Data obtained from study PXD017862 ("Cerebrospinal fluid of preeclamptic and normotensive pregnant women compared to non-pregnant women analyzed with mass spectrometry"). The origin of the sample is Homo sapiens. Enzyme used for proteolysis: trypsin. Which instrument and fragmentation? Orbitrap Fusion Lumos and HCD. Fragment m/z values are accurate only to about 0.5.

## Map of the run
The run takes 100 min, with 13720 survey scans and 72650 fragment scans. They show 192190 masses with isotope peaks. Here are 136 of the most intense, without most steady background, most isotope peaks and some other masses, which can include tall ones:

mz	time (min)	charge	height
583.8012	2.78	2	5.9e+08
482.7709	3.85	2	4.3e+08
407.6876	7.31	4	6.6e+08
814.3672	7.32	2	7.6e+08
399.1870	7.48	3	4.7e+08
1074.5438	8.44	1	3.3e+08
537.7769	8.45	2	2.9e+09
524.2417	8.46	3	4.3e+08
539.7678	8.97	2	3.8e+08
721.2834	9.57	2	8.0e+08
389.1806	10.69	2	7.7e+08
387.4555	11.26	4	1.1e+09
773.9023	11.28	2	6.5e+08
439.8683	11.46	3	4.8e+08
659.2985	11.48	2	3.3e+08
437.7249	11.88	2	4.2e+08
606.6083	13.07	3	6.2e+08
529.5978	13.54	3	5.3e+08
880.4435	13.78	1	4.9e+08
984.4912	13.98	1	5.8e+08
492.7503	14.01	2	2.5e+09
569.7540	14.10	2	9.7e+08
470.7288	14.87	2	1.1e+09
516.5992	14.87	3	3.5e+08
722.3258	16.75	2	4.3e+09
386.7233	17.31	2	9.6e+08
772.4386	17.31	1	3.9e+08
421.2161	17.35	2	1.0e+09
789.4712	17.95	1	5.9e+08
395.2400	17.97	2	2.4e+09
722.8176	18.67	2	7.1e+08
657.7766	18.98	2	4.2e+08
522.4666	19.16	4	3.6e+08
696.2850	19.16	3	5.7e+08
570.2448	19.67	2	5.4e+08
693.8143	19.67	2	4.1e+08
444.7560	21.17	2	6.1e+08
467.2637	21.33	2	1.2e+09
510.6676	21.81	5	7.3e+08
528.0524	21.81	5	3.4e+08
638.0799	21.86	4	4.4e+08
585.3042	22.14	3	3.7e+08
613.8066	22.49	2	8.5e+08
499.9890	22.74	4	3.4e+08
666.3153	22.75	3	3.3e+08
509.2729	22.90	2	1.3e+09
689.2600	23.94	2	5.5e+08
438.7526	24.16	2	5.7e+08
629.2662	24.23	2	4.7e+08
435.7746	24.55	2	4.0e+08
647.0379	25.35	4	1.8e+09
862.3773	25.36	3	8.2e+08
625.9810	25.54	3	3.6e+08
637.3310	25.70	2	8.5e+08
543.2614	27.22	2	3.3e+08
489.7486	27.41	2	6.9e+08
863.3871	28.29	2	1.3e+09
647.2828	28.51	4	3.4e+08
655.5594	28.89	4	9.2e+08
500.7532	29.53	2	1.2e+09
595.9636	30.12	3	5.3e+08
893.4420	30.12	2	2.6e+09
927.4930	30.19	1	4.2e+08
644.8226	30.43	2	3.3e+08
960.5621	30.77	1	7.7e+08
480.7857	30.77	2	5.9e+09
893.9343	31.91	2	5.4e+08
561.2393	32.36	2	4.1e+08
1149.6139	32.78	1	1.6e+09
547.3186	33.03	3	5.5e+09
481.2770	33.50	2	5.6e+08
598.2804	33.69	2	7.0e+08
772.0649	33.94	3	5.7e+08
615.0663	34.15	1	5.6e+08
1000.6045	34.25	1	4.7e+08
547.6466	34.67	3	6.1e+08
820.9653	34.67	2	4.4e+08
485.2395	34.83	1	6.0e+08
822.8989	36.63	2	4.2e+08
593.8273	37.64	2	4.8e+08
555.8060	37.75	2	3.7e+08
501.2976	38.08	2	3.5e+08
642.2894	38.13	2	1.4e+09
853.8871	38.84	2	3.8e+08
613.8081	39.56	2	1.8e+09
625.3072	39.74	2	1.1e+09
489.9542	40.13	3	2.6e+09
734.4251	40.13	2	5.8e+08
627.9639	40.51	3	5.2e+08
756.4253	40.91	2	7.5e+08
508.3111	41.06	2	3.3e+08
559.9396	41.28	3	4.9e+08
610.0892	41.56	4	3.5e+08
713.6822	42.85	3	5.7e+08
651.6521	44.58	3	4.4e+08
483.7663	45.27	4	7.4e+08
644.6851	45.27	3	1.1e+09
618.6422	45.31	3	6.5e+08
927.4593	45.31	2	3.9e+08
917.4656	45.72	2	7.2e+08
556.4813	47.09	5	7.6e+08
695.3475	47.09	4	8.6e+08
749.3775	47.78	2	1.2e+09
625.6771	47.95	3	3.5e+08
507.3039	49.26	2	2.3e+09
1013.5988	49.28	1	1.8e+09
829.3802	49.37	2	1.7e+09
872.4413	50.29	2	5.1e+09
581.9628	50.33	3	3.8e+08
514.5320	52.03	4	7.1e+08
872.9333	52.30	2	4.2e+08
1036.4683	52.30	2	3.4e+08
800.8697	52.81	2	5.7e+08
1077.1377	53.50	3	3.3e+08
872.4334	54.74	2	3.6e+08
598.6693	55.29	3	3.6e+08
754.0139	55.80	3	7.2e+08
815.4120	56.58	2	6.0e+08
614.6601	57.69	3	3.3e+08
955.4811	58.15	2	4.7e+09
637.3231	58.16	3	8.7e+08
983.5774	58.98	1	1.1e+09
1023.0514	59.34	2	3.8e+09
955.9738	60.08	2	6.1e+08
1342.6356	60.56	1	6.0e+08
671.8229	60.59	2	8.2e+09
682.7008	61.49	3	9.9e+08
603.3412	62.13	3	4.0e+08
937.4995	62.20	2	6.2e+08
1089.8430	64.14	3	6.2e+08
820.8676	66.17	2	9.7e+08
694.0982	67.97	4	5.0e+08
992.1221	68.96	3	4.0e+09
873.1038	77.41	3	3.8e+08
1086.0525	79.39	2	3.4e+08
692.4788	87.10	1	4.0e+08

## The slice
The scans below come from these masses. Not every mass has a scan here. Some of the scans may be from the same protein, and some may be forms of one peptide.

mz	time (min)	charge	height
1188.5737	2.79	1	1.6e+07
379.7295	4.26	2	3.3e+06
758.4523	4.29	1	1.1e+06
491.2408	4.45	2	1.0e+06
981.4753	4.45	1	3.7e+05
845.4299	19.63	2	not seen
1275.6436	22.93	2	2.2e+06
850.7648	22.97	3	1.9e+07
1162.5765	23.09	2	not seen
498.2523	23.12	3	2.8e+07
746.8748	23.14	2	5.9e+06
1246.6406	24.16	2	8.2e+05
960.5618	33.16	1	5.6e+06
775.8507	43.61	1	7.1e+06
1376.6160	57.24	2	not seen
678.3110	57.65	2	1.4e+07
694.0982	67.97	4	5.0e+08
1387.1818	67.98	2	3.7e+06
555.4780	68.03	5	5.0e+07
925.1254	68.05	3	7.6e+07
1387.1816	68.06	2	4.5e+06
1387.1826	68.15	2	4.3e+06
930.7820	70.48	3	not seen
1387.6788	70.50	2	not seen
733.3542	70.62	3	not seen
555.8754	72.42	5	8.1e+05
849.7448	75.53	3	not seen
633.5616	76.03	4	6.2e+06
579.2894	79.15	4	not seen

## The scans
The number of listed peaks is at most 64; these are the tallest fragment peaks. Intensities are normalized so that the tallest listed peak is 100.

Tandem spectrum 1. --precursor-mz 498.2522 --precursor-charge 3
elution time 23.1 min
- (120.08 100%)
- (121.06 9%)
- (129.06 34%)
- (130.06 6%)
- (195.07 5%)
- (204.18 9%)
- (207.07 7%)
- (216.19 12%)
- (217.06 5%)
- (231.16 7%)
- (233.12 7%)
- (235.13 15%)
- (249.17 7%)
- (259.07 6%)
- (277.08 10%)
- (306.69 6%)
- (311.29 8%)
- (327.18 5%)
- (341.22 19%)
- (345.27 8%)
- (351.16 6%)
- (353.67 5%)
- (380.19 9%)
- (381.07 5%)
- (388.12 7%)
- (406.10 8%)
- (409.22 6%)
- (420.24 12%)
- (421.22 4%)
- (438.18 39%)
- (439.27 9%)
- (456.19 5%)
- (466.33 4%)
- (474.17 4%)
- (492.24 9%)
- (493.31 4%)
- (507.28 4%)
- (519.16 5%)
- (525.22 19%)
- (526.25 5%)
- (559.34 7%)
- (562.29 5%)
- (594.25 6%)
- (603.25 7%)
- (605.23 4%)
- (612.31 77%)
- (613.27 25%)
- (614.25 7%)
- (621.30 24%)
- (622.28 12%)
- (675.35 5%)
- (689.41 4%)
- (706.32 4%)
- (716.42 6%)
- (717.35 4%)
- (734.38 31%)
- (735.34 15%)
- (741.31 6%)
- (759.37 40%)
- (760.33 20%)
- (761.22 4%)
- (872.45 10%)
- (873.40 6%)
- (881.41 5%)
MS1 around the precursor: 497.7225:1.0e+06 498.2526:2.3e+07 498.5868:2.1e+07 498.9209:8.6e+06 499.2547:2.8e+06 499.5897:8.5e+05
Fragment annotation:
204.18: y(2) +GK
341.22: y(3) +H
438.18: y(4) +P
525.22: y(5) +S
612.31: y(6) +S
306.69: y(6)++
759.37: y(7) +F
380.19: y(7)++
872.45: y(8) +L
216.19: b(2) +SK
345.27: b(3) +E
492.24: b(4) +F
621.30: b(5) +Q[+0.9840]
311.29: b(5)++
734.38: b(6) +L
881.41: b(7) +F
129.06: y(1)-H2O
420.24: y(4)-H2O
507.28: y(5)-H2O
327.18: b(3)-H2O
603.25: b(5)-H2O
120.08: imm F
439.27: y(4) isotope
493.31: b(4) isotope
526.25: y(5) isotope
613.27: y(6) isotope
622.28: b(5) isotope
735.34: b(6) isotope
760.33: y(7) isotope
873.40: y(8) isotope
Top candidate: SKEFQ[+0.9840]LFSSPHGK - very strong

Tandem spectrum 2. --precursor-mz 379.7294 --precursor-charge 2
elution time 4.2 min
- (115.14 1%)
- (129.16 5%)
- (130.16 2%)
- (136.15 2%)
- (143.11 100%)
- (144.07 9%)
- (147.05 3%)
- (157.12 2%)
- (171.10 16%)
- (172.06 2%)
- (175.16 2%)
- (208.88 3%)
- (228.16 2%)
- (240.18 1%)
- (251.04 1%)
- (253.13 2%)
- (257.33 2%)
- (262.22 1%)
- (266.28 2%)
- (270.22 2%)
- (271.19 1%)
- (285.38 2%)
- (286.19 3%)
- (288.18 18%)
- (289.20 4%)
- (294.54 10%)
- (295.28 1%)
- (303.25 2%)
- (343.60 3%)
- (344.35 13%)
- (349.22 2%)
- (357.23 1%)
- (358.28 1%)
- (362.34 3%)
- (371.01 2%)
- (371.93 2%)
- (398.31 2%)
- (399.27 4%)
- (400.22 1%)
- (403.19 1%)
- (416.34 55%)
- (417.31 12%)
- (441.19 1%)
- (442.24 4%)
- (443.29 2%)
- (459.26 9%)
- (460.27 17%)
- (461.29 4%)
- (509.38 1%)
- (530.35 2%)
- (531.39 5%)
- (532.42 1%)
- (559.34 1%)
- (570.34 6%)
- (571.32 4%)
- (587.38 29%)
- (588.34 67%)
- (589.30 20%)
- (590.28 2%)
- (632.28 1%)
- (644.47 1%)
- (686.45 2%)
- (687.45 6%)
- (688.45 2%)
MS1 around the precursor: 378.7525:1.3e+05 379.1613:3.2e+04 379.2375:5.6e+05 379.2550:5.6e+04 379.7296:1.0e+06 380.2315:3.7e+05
Fragment annotation:
147.05: y(1) +K
303.25: y(2) +R
416.34: y(3) +L
531.39: y(4) +N[+0.9840]
266.28: y(4)++
588.34: y(5) +G
687.45: y(6) +V
344.35: y(6)++
171.10: b(2) +AV
228.16: b(3) +G
129.16: y(1)-H2O
286.19: y(2)-NH3
399.27: y(3)-NH3
570.34: y(5)-H2O
143.11: a(2)
417.31: y(3) isotope
532.42: y(4) isotope
589.30: y(5) isotope
688.45: y(6) isotope
Top candidate: AVGN[+0.9840]LRK - very strong

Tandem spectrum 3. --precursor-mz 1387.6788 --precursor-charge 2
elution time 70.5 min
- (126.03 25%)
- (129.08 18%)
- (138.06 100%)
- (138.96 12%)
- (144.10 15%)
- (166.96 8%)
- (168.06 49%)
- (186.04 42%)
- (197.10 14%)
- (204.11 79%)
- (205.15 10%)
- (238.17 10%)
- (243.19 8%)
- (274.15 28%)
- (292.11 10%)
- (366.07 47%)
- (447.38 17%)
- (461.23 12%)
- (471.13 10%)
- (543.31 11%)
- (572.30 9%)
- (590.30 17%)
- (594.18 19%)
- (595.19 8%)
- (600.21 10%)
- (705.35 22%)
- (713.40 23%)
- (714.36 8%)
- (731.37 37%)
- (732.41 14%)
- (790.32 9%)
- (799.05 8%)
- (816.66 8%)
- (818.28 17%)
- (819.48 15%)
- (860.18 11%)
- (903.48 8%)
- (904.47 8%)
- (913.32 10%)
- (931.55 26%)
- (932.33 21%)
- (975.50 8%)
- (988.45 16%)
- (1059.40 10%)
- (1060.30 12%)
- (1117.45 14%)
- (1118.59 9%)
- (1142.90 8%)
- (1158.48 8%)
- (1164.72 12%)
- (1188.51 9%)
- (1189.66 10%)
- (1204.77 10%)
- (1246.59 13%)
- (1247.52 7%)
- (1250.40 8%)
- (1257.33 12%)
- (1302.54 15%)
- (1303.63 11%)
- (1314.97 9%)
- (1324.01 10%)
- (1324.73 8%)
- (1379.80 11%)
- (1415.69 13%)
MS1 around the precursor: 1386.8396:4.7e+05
Fragment annotation:
447.38: y(4)
594.18: y(5) +F
731.37: y(6) +H
860.18: y(7) +E
988.45: y(8) +Q
1059.40: y(9) +A
1188.51: y(10) +Q[+0.9840]
1302.54: y(11) +N
1415.69: y(12) +L
1250.40: y(21)++
461.23: b(5)
590.30: b(6) +E
705.35: b(7) +D
818.28: b(8) +L
931.55: b(9) +I
1117.45: b(10) +W
1246.59: b(11) +E
1164.72: b(20)++
1257.33: b(22)++ +GK
129.08: y(1)-H2O
713.40: y(6)-H2O
572.30: b(6)-H2O
913.32: b(9)-H2O
790.32: a(8)
903.48: a(9)
595.19: y(5) isotope
732.41: y(6) isotope
1118.59: b(10) isotope
1247.52: b(11) isotope
1303.63: y(11) isotope
Top candidate: SMGGKEDLIWELLNQ[+0.9840]AQEHFGKDK - moderate; or SMGGKEDLIWELLNQAQ[+0.9840]EHFGKDK - very weak; or SMGGKEDLIWELLN[+0.9840]QAQEHFGKDK - very weak

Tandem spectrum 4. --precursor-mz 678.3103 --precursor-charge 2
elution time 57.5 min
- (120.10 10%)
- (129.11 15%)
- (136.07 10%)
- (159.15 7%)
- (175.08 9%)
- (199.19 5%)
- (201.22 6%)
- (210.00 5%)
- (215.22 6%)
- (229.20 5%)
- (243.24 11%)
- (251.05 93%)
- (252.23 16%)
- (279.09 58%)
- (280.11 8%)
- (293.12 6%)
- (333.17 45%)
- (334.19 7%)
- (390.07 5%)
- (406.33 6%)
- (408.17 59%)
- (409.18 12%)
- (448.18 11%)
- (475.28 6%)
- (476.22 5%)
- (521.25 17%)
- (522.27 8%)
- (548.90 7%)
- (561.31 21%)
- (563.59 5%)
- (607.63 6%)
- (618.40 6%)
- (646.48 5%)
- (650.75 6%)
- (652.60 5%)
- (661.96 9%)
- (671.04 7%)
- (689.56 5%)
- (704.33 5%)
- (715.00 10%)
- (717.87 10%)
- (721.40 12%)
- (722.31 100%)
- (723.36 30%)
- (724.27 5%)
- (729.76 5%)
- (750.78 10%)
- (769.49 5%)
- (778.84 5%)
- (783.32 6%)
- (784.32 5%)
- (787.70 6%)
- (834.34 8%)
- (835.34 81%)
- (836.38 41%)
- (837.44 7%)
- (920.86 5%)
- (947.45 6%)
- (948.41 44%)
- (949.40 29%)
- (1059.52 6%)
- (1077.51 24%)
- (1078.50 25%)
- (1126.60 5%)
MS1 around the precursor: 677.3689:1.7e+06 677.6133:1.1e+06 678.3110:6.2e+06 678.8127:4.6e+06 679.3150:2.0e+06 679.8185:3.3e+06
Fragment annotation: no assignments
Top candidate: no reliable match

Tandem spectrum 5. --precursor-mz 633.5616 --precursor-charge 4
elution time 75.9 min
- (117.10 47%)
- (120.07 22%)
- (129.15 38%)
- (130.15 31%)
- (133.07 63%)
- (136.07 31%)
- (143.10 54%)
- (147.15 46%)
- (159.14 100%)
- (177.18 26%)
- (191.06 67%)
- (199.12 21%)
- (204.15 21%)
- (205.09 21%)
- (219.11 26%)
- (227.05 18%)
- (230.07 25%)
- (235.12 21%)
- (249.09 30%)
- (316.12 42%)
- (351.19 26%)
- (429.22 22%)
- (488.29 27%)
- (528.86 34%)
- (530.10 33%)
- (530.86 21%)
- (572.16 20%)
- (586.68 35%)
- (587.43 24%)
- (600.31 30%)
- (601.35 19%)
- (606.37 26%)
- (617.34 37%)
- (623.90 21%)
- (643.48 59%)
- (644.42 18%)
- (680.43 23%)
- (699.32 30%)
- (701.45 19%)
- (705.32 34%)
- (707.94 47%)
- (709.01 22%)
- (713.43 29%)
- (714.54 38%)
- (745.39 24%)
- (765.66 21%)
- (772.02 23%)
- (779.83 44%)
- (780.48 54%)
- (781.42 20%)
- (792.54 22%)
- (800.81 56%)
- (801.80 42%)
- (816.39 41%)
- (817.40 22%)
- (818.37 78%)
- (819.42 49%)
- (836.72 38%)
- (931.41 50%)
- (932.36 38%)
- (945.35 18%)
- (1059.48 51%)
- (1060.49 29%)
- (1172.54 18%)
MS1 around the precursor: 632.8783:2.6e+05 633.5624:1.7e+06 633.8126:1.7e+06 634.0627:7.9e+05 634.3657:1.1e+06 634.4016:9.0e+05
Fragment annotation:
147.15: y(1) +K
204.15: y(2) +G
351.19: y(3) +F
488.29: y(4) +H
617.34: y(5) +E
745.39: y(6) +Q
816.39: y(7) +A
945.35: y(8) +Q[+0.9840]
1059.48: y(9) +N
1172.54: y(10) +L
643.48: y(11)++ +L
429.22: y(11)+++
707.94: y(12)++ +E
800.81: y(13)++ +W
772.02: y(20)+++
219.11: b(2) +SM
705.32: b(7)
818.37: b(8) +L
931.41: b(9) +I
623.90: b(11)++ +WE
680.43: b(12)++ +L
129.15: y(1)-H2O
600.31: y(5)-NH3
191.06: a(2)
572.16: b(6)-H2O or y(14)+++
120.07: imm F
159.14: imm W
817.40: y(7) isotope
819.42: b(8) isotope
932.36: b(9) isotope
1060.49: y(9) isotope
Top candidate: SMGGKEDLIWELLNQ[+0.9840]AQEHFGK - moderate; or SMGGKEDLIWELLN[+0.9840]QAQEHFGK - very weak; or SMGGKEDLIWELLNQAQ[+0.9840]EHFGK - very weak

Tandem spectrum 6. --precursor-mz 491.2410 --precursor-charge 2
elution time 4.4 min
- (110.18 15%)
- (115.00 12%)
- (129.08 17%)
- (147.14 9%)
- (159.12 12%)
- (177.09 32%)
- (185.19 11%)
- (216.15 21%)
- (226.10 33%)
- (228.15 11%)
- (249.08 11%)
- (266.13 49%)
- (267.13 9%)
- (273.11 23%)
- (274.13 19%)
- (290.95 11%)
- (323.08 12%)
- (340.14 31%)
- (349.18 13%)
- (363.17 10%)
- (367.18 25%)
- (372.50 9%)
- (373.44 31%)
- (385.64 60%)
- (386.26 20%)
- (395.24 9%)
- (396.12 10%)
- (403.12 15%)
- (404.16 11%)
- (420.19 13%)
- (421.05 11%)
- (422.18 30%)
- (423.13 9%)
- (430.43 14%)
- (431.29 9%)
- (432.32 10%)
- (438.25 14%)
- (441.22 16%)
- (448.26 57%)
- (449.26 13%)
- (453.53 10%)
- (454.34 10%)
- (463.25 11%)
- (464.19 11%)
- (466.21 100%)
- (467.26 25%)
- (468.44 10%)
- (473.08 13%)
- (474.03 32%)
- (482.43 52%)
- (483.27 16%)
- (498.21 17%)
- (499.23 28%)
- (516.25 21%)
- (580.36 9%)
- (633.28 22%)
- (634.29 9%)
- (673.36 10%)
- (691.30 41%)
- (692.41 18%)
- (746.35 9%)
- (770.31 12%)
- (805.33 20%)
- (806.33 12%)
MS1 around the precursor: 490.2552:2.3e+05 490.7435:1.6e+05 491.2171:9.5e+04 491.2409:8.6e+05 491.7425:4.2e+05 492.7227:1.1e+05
Fragment annotation:
177.09: y(2) +TG
516.25: y(5) +PQN
266.13: b(2) +HQ
367.18: b(3) +T
466.21: b(4) +V
691.30: b(6) +PQ
805.33: b(7) +N
159.12: y(2)-H2O
498.21: y(5)-H2O
499.23: y(5)-NH3
249.08: b(2)-NH3
349.18: b(3)-H2O
448.26: b(4)-H2O
673.36: b(6)-H2O
482.43: parent-H2O++
467.26: b(4) isotope
692.41: b(6) isotope
806.33: b(7) isotope
Top candidate: HQTVPQNTG - very strong

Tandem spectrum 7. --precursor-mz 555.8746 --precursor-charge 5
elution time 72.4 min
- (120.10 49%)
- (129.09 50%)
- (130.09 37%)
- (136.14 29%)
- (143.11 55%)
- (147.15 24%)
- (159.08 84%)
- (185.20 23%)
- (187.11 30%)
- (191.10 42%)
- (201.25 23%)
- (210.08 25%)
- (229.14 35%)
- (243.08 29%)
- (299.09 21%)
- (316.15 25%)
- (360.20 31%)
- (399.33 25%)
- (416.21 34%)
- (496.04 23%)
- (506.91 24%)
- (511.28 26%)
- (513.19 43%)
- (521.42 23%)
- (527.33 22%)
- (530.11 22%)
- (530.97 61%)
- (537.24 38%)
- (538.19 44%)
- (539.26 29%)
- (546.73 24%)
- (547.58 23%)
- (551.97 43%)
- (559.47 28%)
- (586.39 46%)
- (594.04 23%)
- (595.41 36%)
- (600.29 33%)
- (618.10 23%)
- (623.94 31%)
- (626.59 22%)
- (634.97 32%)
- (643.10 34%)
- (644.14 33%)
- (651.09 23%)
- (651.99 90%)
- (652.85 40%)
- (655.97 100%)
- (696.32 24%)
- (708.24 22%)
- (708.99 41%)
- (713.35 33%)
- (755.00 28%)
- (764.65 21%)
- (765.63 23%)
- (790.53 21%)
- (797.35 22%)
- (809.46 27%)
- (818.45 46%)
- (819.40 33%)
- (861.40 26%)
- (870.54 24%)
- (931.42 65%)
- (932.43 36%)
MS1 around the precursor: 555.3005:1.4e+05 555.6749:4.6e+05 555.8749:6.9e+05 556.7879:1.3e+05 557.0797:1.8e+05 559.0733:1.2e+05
Fragment annotation:
147.15: y(1) +K
651.99: y(11)++
708.24: y(12)++ +L
818.45: b(8)
931.42: b(9) +I
559.47: b(10)++ +W
623.94: b(11)++ +E
129.09: y(1)-H2O
191.10: a(2)
120.10: imm F
159.08: imm W
932.43: b(9) isotope
Top candidate: SMGGKEDLIWELLNQ[+0.9840]AQEHFGKDK with an M+1 precursor - weak; or SMGGKEDLIWELLNQAQ[+0.9840]EHFGKDK with an M+1 precursor - weak

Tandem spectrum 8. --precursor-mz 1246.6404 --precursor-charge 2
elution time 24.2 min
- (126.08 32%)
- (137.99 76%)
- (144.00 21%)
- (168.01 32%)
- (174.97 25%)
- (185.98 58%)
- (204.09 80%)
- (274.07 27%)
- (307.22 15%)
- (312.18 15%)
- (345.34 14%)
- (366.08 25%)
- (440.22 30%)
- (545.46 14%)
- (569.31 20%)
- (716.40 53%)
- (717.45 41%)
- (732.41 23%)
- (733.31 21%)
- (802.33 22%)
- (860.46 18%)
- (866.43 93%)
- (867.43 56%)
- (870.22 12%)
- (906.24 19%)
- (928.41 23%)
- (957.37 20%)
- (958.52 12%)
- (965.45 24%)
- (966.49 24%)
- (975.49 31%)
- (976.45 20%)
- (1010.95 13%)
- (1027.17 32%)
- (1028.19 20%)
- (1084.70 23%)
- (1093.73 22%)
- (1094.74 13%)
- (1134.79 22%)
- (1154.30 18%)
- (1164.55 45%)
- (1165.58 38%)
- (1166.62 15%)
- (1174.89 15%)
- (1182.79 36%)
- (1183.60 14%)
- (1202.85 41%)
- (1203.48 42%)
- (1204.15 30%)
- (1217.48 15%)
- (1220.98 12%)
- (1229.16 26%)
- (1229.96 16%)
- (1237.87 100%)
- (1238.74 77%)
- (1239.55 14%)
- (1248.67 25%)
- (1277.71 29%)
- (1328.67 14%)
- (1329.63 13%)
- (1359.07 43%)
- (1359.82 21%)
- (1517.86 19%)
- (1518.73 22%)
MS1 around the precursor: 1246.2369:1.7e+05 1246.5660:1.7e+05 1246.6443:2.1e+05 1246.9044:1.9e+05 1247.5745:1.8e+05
Fragment annotation:
174.97: y(1) +R
345.34: y(3) +VA
545.46: y(5) +TV
866.43: y(8) +PSH
965.45: y(9) +V
1093.73: y(10) +Q
1164.55: y(11) +A
1277.71: y(12) +L
1517.86: y(14) +CH
1027.17: y(18)++
1084.70: y(19)++ +D
1182.79: y(21)++ +PV
440.22: b(4)
569.31: b(5) +E
732.41: b(6) +Y
860.46: b(7) +K
975.49: b(8) +D
1328.67: b(11) +CHL
307.22: b(3)-H2O
957.37: b(8)-H2O
1237.87: parent-H2O++
867.43: y(8) isotope
976.45: b(8) isotope
1094.74: y(10) isotope
1165.58: y(11) isotope
1329.63: b(11) isotope
1518.73: y(14) isotope
Top candidate: KPVDEYKDCHLAQVPSHTVVAR - very strong

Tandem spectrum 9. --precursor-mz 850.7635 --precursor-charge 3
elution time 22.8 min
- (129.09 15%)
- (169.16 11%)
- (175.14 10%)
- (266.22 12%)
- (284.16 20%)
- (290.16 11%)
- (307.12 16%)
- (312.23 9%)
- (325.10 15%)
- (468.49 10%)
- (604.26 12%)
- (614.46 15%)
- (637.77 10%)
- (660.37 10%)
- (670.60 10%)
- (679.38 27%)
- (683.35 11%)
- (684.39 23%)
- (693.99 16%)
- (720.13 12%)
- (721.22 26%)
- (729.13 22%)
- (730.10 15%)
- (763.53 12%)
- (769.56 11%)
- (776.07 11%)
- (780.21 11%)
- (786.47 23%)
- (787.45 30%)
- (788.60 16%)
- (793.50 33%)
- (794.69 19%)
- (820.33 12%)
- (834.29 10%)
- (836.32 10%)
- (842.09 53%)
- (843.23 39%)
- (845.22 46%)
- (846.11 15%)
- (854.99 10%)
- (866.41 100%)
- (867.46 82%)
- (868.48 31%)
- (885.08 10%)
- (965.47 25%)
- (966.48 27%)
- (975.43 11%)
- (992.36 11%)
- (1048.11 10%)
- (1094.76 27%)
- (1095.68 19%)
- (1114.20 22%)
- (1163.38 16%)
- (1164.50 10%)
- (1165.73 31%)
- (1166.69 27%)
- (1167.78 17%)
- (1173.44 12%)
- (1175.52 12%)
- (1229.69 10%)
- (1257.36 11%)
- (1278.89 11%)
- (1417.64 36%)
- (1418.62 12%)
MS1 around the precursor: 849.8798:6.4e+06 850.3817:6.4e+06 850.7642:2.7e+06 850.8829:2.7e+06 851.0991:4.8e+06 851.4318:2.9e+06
Against scan 8, this peptide measures about 58.00 Da heavier. Shared peaks include that scan's b(8), y(1), y(8) and y(9).
Fragment annotation:
175.14: y(1) +R
769.56: y(7)
866.41: y(8) +P
965.47: y(9) +V
1165.73: y(11) +AQ[+0.9840]
1278.89: y(12) +L
1163.38: y(20)++
776.07: y(20)+++
325.10: b(3) +KPV
975.43: b(8)
729.13: b(12)++
793.50: b(13)++ +Q[+0.9840]
684.39: b(11)-H2O++
1094.76: y(10) or b(19)-H2O++
1166.69: y(11) isotope
Top candidate: KPVDEYKDC[+57.0215]HLAQ[+0.9840]VPSHTVVAR - strong

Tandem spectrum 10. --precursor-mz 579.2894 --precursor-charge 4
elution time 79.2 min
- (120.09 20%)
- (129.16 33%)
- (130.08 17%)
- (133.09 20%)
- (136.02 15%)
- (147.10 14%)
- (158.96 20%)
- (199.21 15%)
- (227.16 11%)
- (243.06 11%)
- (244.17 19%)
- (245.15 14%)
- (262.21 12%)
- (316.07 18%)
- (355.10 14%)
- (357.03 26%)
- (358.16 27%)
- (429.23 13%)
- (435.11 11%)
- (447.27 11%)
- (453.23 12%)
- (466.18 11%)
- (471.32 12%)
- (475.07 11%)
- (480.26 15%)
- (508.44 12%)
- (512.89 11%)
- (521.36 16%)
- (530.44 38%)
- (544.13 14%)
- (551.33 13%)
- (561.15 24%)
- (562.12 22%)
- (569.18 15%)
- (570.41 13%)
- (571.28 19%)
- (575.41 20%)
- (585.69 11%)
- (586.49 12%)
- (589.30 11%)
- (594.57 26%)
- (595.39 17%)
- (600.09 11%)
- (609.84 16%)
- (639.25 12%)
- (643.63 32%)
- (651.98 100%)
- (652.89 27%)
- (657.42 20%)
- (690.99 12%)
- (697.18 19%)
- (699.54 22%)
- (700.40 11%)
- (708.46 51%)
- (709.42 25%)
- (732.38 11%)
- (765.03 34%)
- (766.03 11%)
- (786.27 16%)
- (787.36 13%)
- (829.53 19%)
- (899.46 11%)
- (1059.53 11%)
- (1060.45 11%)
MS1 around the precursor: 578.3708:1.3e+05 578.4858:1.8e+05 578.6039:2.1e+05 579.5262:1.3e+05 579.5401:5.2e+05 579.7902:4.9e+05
Fragment annotation:
147.10: y(1) +K
262.21: y(2) +D
447.27: y(4) +GK
1059.53: y(9)
530.44: y(9)++
651.98: y(11)++ +NQ[+0.9840]
708.46: y(12)++ +L
765.03: y(13)++ +L
829.53: y(14)++ +E
690.99: y(17)+++ +LIW
358.16: b(3) +EDL
471.32: b(4) +I
657.42: b(5) +W
786.27: b(6) +E
899.46: b(7) +L
129.16: y(1)-H2O
244.17: y(2)-H2O
227.16: b(2)-H2O
453.23: b(4)-H2O
120.09: imm F
158.96: imm W
Top candidate: EDLIWELLNQ[+0.9840]AQEHFGKDK - very weak; or EDLIWELLN[+0.9840]QAQEHFGKDK - very weak; or EDLIWELLNQAQ[+0.9840]EHFGKDK - very weak

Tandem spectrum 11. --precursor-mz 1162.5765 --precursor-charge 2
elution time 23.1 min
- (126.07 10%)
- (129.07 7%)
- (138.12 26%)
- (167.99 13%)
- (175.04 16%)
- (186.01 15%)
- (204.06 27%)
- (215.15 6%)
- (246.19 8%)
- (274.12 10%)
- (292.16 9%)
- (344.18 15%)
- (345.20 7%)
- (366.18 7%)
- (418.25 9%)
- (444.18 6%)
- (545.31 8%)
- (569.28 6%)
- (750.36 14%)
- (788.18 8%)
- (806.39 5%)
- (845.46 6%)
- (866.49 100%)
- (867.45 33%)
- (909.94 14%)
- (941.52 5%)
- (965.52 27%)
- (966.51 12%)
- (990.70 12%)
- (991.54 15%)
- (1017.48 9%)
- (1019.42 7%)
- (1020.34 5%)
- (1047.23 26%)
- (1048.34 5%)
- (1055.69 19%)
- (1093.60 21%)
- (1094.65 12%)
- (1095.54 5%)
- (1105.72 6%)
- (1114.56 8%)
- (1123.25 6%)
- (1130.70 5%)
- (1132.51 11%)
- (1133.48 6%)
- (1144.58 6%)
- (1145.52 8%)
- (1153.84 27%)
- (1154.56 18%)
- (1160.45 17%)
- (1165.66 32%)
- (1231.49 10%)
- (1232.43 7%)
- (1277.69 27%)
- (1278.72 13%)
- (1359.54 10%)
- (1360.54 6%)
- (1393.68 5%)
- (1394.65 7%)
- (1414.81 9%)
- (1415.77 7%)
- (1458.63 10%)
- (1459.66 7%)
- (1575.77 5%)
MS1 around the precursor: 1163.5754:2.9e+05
Against scan 8, the neutral mass is about 168.13 Da lighter. Recurring here: that scan's y(1), y(3), y(5), y(8), y(9), y(10) and y(12). Moved by the same mass: scan 8's b(11) to 1160.45 (b(9) here).
Fragment annotation:
175.04: y(1) +R
246.19: y(2) +A
345.20: y(3) +V
444.18: y(4) +V
545.31: y(5) +T
866.49: y(8) +PSH
965.52: y(9) +V
1093.60: y(10) +Q
1277.69: y(12) +LA
1414.81: y(13) +H
788.18: y(14)++ +C[+57.0215]
845.46: y(15)++ +D
909.94: y(16)++ +K
1055.69: y(18)++ +EY
215.15: b(2) +VD
344.18: b(3) +E
750.36: b(6) +YKD
1160.45: b(9) +C[+57.0215]HL
1231.49: b(10) +A
1359.54: b(11) +Q
1458.63: b(12) +V
1019.42: a(8)
1132.51: a(9)
990.70: b(17)++ or y(17)++
1153.84: parent-H2O++
1154.56: parent-NH3++
867.45: y(8) isotope
966.51: y(9) isotope
1094.65: y(10) isotope
1232.43: b(10) isotope
1278.72: y(12) isotope
1360.54: b(11) isotope
1415.77: y(13) isotope
1459.66: b(12) isotope
Top candidate: VDEYKDC[+57.0215]HLAQVPSHTVVAR - very strong

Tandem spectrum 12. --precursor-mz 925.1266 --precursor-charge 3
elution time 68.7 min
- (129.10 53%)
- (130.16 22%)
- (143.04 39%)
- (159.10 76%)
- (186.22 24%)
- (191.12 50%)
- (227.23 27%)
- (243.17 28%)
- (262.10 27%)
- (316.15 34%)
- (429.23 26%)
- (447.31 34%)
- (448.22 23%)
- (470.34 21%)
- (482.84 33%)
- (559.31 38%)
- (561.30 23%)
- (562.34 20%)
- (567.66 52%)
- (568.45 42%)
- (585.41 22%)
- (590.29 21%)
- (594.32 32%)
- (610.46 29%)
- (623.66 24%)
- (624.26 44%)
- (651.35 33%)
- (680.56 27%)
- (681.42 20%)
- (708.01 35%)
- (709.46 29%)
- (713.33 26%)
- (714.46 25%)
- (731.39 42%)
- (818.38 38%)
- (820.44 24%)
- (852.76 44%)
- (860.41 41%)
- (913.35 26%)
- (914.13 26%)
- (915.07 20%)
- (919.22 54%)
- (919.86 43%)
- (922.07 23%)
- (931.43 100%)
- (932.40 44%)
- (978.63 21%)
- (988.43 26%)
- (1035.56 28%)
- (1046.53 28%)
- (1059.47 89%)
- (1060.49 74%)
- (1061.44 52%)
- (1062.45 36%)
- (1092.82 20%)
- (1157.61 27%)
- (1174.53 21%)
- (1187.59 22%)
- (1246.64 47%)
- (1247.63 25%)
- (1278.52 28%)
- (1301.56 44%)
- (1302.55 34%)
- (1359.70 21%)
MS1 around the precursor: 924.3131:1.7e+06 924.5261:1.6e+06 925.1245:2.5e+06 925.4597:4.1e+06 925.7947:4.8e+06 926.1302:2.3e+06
Fragment annotation:
262.10: y(2) +DK
447.31: y(4) +GK
594.32: y(5) +F
731.39: y(6) +H
860.41: y(7) +E
988.43: y(8) +Q
1059.47: y(9) +A
1187.59: y(10) +Q
1301.56: y(11) +N
651.35: y(11)++
708.01: y(12)++ +L
922.07: y(15)++ +WEL
978.63: y(16)++ +I
1092.82: y(18)++ +DL
1278.52: y(22)++
852.76: y(22)+++
590.29: b(6)
818.38: b(8) +DL
931.43: b(9) +I
559.31: b(10)++ +W
1246.64: b(11) +E
624.26: b(11)++
1359.70: b(12) +L
680.56: b(12)++
129.10: y(1)-H2O
429.23: y(4)-H2O
713.33: y(6)-H2O
191.12: a(2)
919.22: parent-H2O+++
159.10: imm W
932.40: b(9) isotope
1060.49: y(9) isotope
1247.63: b(11) isotope
1302.55: y(11) isotope
Top candidate: SMGGKEDLIWELLNQAQEHFGKDK - very strong

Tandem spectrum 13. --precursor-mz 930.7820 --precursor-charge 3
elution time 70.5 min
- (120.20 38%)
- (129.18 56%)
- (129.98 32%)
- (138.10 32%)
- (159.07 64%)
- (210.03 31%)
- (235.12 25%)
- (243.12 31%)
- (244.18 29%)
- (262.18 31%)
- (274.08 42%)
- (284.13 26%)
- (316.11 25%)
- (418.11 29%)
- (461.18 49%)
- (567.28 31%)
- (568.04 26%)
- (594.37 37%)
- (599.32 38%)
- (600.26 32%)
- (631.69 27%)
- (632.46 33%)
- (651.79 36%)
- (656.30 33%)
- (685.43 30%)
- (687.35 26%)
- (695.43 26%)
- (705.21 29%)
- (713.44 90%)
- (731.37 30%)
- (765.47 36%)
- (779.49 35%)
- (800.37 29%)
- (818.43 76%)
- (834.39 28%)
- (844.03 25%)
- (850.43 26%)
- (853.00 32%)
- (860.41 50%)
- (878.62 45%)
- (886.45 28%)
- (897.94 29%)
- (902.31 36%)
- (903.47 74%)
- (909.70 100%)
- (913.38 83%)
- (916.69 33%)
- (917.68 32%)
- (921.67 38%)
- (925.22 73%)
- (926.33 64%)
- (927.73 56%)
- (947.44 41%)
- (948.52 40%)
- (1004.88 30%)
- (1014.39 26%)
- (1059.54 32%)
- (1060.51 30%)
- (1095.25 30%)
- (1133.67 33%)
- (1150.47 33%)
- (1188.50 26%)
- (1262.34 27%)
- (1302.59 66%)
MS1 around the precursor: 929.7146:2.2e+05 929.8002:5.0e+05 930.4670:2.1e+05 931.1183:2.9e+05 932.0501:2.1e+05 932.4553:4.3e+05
Fragment annotation:
262.18: y(2) +DK
594.37: y(5) +FGK
731.37: y(6) +H
860.41: y(7) +E
1059.54: y(9) +AQ
1188.50: y(10) +Q[+0.9840]
1302.59: y(11) +N
853.00: y(22)+++
235.12: b(2) +SM[+15.9949]
834.39: b(8)
418.11: b(8)++
947.44: b(9) +I
1133.67: b(10) +W
567.28: b(10)++
1262.34: b(11) +E
631.69: b(11)++
844.03: b(22)+++
129.18: y(1)-H2O
120.20: imm F
159.07: imm W
Top candidate: SM[+15.9949]GGKEDLIWELLNQ[+0.9840]AQEHFGKDK - weak; or SM[+15.9949]GGKEDLIWELLNQAQ[+0.9840]EHFGKDK - weak; or SMGGKEDLIW[+15.9949]ELLNQ[+0.9840]AQEHFGKDK - very weak; or SM[+15.9949]GGKEDLIWELLN[+0.9840]QAQEHFGKDK - very weak

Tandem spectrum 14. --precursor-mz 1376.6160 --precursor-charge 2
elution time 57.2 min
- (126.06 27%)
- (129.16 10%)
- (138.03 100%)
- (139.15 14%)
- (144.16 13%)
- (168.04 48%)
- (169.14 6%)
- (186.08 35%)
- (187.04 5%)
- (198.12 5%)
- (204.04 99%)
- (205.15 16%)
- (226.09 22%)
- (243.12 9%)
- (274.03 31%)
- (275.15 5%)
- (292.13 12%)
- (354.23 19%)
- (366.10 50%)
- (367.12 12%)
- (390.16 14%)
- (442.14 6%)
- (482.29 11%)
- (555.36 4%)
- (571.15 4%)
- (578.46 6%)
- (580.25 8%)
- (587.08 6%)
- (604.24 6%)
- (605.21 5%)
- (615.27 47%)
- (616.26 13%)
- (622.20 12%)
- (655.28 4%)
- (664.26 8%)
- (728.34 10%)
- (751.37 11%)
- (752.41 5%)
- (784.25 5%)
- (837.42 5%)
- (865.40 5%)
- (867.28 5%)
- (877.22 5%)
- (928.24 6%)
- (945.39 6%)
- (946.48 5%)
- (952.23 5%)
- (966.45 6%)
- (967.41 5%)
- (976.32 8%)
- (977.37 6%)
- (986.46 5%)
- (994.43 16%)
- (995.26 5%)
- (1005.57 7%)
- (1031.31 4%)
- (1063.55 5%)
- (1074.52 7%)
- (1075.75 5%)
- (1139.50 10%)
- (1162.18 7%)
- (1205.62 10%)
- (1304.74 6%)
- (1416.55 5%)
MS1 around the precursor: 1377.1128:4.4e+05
Fragment annotation:
390.16: y(3) +KQD
615.27: y(5) +PQ
728.34: y(6) +I
945.39: y(8) +GC[+57.0215]
1205.62: y(10) +ME
622.20: b(5)
751.37: b(6) +E
994.43: b(8) +GW
1416.55: y(12)-NH3
442.14: b(4)-NH3
604.24: b(5)-H2O
976.32: b(8)-H2O
966.45: a(8)
1063.55: a(9)
616.26: y(5) isotope
752.41: b(6) isotope
995.26: b(8) isotope
Top candidate: DTNKYEGWPEVVEMEGC[+57.0215]IPQKQD - strong

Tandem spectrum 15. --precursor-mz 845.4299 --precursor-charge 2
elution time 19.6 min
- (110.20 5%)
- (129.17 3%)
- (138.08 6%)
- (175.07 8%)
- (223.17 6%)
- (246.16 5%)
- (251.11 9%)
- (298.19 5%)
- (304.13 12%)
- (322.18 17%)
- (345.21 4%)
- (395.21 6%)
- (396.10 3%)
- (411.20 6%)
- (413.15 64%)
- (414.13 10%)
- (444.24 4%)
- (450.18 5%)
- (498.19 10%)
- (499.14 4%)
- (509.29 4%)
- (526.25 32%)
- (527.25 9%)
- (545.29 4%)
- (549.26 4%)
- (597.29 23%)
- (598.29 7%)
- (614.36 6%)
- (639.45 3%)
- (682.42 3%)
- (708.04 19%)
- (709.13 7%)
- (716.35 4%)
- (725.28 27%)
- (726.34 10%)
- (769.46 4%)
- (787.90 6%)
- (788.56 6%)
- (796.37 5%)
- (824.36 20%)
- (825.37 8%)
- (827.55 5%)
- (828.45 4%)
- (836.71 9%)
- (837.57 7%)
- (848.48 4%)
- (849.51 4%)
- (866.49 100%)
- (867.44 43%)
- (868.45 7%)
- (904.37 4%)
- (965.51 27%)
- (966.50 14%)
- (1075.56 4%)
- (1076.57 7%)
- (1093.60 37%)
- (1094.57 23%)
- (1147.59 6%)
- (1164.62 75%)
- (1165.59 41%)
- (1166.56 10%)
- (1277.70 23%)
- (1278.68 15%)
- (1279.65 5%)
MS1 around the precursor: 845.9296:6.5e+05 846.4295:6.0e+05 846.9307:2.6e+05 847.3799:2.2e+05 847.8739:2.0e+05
Compared with scan 11, this peptide measures about 634.29 Da lighter. Recurring here: that scan's y(3), y(4), y(5), y(8), y(9), y(10), y(12) and y(14)++. Shifted by that mass: scan 11's b(9) to 526.25 (b(4) here), b(10) to 597.29 (b(5) here), b(11) to 725.28 (b(6) here), b(12) to 824.36 (b(7) here).
Fragment annotation:
175.07: y(1) +R
246.16: y(2) +A
345.21: y(3) +V
444.24: y(4) +V
545.29: y(5) +T
682.42: y(6) +H
769.46: y(7) +S
866.49: y(8) +P
965.51: y(9) +V
1093.60: y(10) +Q
1164.62: y(11) +A
1277.70: y(12) +L
639.45: y(12)++
708.04: y(13)++ +H
787.90: y(14)++ +C[+57.0215]
413.15: b(3) +DC[+57.0215]H
526.25: b(4) +L
597.29: b(5) +A
725.28: b(6) +Q
824.36: b(7) +V
848.48: y(8)-H2O
1075.56: y(10)-H2O
1076.57: y(10)-NH3
1147.59: y(11)-NH3
395.21: b(3)-H2O
904.37: b(8)-NH3
498.19: a(4)
796.37: a(7)
836.71: parent-H2O++
110.20: imm H
414.13: b(3) isotope
527.25: b(4) isotope
598.29: b(5) isotope
726.34: b(6) isotope
825.37: b(7) isotope
867.44: y(8) isotope
966.50: y(9) isotope
1094.57: y(10) isotope
1165.59: y(11) isotope
1278.68: y(12) isotope
Top candidate: DC[+57.0215]HLAQVPSHTVVAR - very strong

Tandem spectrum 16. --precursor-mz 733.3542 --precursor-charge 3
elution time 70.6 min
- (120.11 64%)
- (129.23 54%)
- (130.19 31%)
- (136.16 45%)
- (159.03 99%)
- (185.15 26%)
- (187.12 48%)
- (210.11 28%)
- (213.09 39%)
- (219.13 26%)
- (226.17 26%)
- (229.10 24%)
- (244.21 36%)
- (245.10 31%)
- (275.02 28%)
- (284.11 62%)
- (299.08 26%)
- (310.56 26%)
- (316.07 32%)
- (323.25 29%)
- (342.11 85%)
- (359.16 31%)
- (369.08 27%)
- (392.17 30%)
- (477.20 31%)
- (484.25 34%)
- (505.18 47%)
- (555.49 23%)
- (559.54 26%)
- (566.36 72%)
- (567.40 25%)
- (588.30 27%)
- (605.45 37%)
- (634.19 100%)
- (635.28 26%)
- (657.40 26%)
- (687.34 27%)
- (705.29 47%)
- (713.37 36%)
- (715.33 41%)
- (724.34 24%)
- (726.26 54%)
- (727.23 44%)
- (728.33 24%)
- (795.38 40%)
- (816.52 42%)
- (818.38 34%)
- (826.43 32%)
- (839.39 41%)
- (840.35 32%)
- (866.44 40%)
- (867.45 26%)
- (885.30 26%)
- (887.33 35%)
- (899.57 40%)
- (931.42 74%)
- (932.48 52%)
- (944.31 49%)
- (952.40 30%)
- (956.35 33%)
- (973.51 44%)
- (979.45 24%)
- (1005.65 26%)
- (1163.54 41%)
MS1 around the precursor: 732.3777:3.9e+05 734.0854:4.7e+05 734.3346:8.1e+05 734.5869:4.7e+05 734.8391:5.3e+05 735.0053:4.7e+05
Compared with scan 12, this peptide measures about 575.32 Da lighter. Recurring here: scan 12's b(8), b(9) and b(10)++. Moved by the same mass, divided by the ion's charge: that scan's y(9) to 484.25 (y(4) here), y(11) to 726.26 (y(6) here), y(15)++ to 634.19 (y(10)++ here).
Fragment annotation:
484.25: y(4)
726.26: y(6) +NQ
839.39: y(7) +L
952.40: y(8) +L
634.19: y(10)++ +WE
219.13: b(2) +SM
705.29: b(7)
818.38: b(8) +L
931.42: b(9) +I
559.54: b(10)++ +W
687.34: b(7)-H2O
159.03: imm W
932.48: b(9) isotope
Top candidate: SMGGKEDLIWELLNQAQEH - very strong

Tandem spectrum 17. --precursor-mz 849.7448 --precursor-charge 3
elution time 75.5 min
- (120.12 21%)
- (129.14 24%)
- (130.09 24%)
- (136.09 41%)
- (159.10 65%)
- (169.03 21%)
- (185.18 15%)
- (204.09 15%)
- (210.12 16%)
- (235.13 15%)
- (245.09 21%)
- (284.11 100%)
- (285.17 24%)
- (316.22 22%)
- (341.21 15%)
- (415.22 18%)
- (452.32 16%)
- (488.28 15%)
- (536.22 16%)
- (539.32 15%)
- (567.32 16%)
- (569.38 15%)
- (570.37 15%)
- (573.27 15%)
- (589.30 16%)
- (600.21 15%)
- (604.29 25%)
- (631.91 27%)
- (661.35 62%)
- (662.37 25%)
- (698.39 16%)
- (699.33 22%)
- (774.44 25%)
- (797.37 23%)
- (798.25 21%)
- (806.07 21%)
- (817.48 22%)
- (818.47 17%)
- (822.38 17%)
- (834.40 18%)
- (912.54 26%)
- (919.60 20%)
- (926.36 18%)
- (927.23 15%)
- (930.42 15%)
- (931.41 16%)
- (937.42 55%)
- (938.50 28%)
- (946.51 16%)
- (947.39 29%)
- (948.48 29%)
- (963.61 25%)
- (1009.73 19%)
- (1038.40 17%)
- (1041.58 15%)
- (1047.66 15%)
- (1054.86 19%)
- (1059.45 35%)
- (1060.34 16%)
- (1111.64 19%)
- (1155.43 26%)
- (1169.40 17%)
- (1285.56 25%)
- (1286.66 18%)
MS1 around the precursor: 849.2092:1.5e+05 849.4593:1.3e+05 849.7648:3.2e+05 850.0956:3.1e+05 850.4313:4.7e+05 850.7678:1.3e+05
Fragment annotation:
204.09: y(2) +GK
488.28: y(4) +HF
817.48: y(7) +AQ[+0.9840]E
1059.45: y(9) +NQ
1285.56: y(11) +LL
235.13: b(2) +SM[+15.9949]
834.40: b(8)
947.39: b(9) +I
567.32: b(10)++ +W
631.91: b(11)++ +E
129.14: y(1)-H2O
130.09: y(1)-NH3
600.21: y(5)-NH3
1155.43: y(10)-NH3
930.42: b(9)-NH3
120.12: imm F
159.10: imm W
1060.34: y(9) isotope
1286.66: y(11) isotope
Top candidate: SM[+15.9949]GGKEDLIWELLNQAQ[+0.9840]EHFGK - weak; or SM[+15.9949]GGKEDLIWELLN[+0.9840]QAQEHFGK - very weak; or SM[+15.9949]GGKEDLIWELLNQ[+0.9840]AQEHFGK - very weak

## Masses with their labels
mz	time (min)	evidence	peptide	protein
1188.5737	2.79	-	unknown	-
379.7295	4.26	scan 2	AVGN[+0.9840]LRK	TF
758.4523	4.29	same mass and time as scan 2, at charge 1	AVGN[+0.9840]LRK	TF
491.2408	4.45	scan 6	HQTVPQNTG	TF
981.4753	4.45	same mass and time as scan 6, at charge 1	HQTVPQNTG	TF
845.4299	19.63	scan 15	DC[+57.0215]HLAQVPSHTVVAR	TF
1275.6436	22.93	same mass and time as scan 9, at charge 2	KPVDEYKDC[+57.0215]HLAQ[+0.9840]VPSHTVVAR	TF
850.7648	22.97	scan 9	KPVDEYKDC[+57.0215]HLAQ[+0.9840]VPSHTVVAR	TF
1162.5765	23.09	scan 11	VDEYKDC[+57.0215]HLAQVPSHTVVAR	TF
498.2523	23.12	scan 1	SKEFQ[+0.9840]LFSSPHGK	TF
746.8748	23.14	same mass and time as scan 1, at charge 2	SKEFQ[+0.9840]LFSSPHGK	TF
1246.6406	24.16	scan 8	KPVDEYKDCHLAQVPSHTVVAR	TF
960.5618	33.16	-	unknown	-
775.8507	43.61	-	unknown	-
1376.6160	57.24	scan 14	DTNKYEGWPEVVEMEGC[+57.0215]IPQKQD	FAM3C
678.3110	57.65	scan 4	unknown	-
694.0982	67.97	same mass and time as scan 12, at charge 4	SMGGKEDLIWELLNQAQEHFGKDK	TF
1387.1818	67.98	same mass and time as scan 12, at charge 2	SMGGKEDLIWELLNQAQEHFGKDK	TF
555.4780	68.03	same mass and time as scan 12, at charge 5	SMGGKEDLIWELLNQAQEHFGKDK	TF
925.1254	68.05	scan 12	SMGGKEDLIWELLNQAQEHFGKDK	TF
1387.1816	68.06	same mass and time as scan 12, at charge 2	SMGGKEDLIWELLNQAQEHFGKDK	TF
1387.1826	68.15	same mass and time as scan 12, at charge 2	SMGGKEDLIWELLNQAQEHFGKDK	TF
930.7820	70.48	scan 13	SM[+15.9949]GGKEDLIWELLNQ[+0.9840]AQEHFGKDK (site uncertain)	TF
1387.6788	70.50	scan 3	SMGGKEDLIWELLNQ[+0.9840]AQEHFGKDK (site uncertain)	TF
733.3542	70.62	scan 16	SMGGKEDLIWELLNQAQEH	TF
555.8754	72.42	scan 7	SMGGKEDLIWELLNQ[+0.9840]AQEHFGKDK with an M+1 precursor (uncertain)	TF
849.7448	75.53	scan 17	SM[+15.9949]GGKEDLIWELLNQAQ[+0.9840]EHFGK (only a guess)	TF, if the peptide is right
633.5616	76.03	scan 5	SMGGKEDLIWELLNQ[+0.9840]AQEHFGK (site uncertain)	TF
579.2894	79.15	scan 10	EDLIWELLNQ[+0.9840]AQEHFGKDK (only a guess)	TF, if the peptide is right

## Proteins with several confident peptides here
- Scans 1, 2, 3, 5, 6, 7, 8, 9, 11, 12, 13, 15 and 16: 9 peptides of Serotransferrin (TF, P02787). These scans cover residues 252-310, 554-562 and 677-683 of its 698 residues. Scans 10 and 17 may belong here too.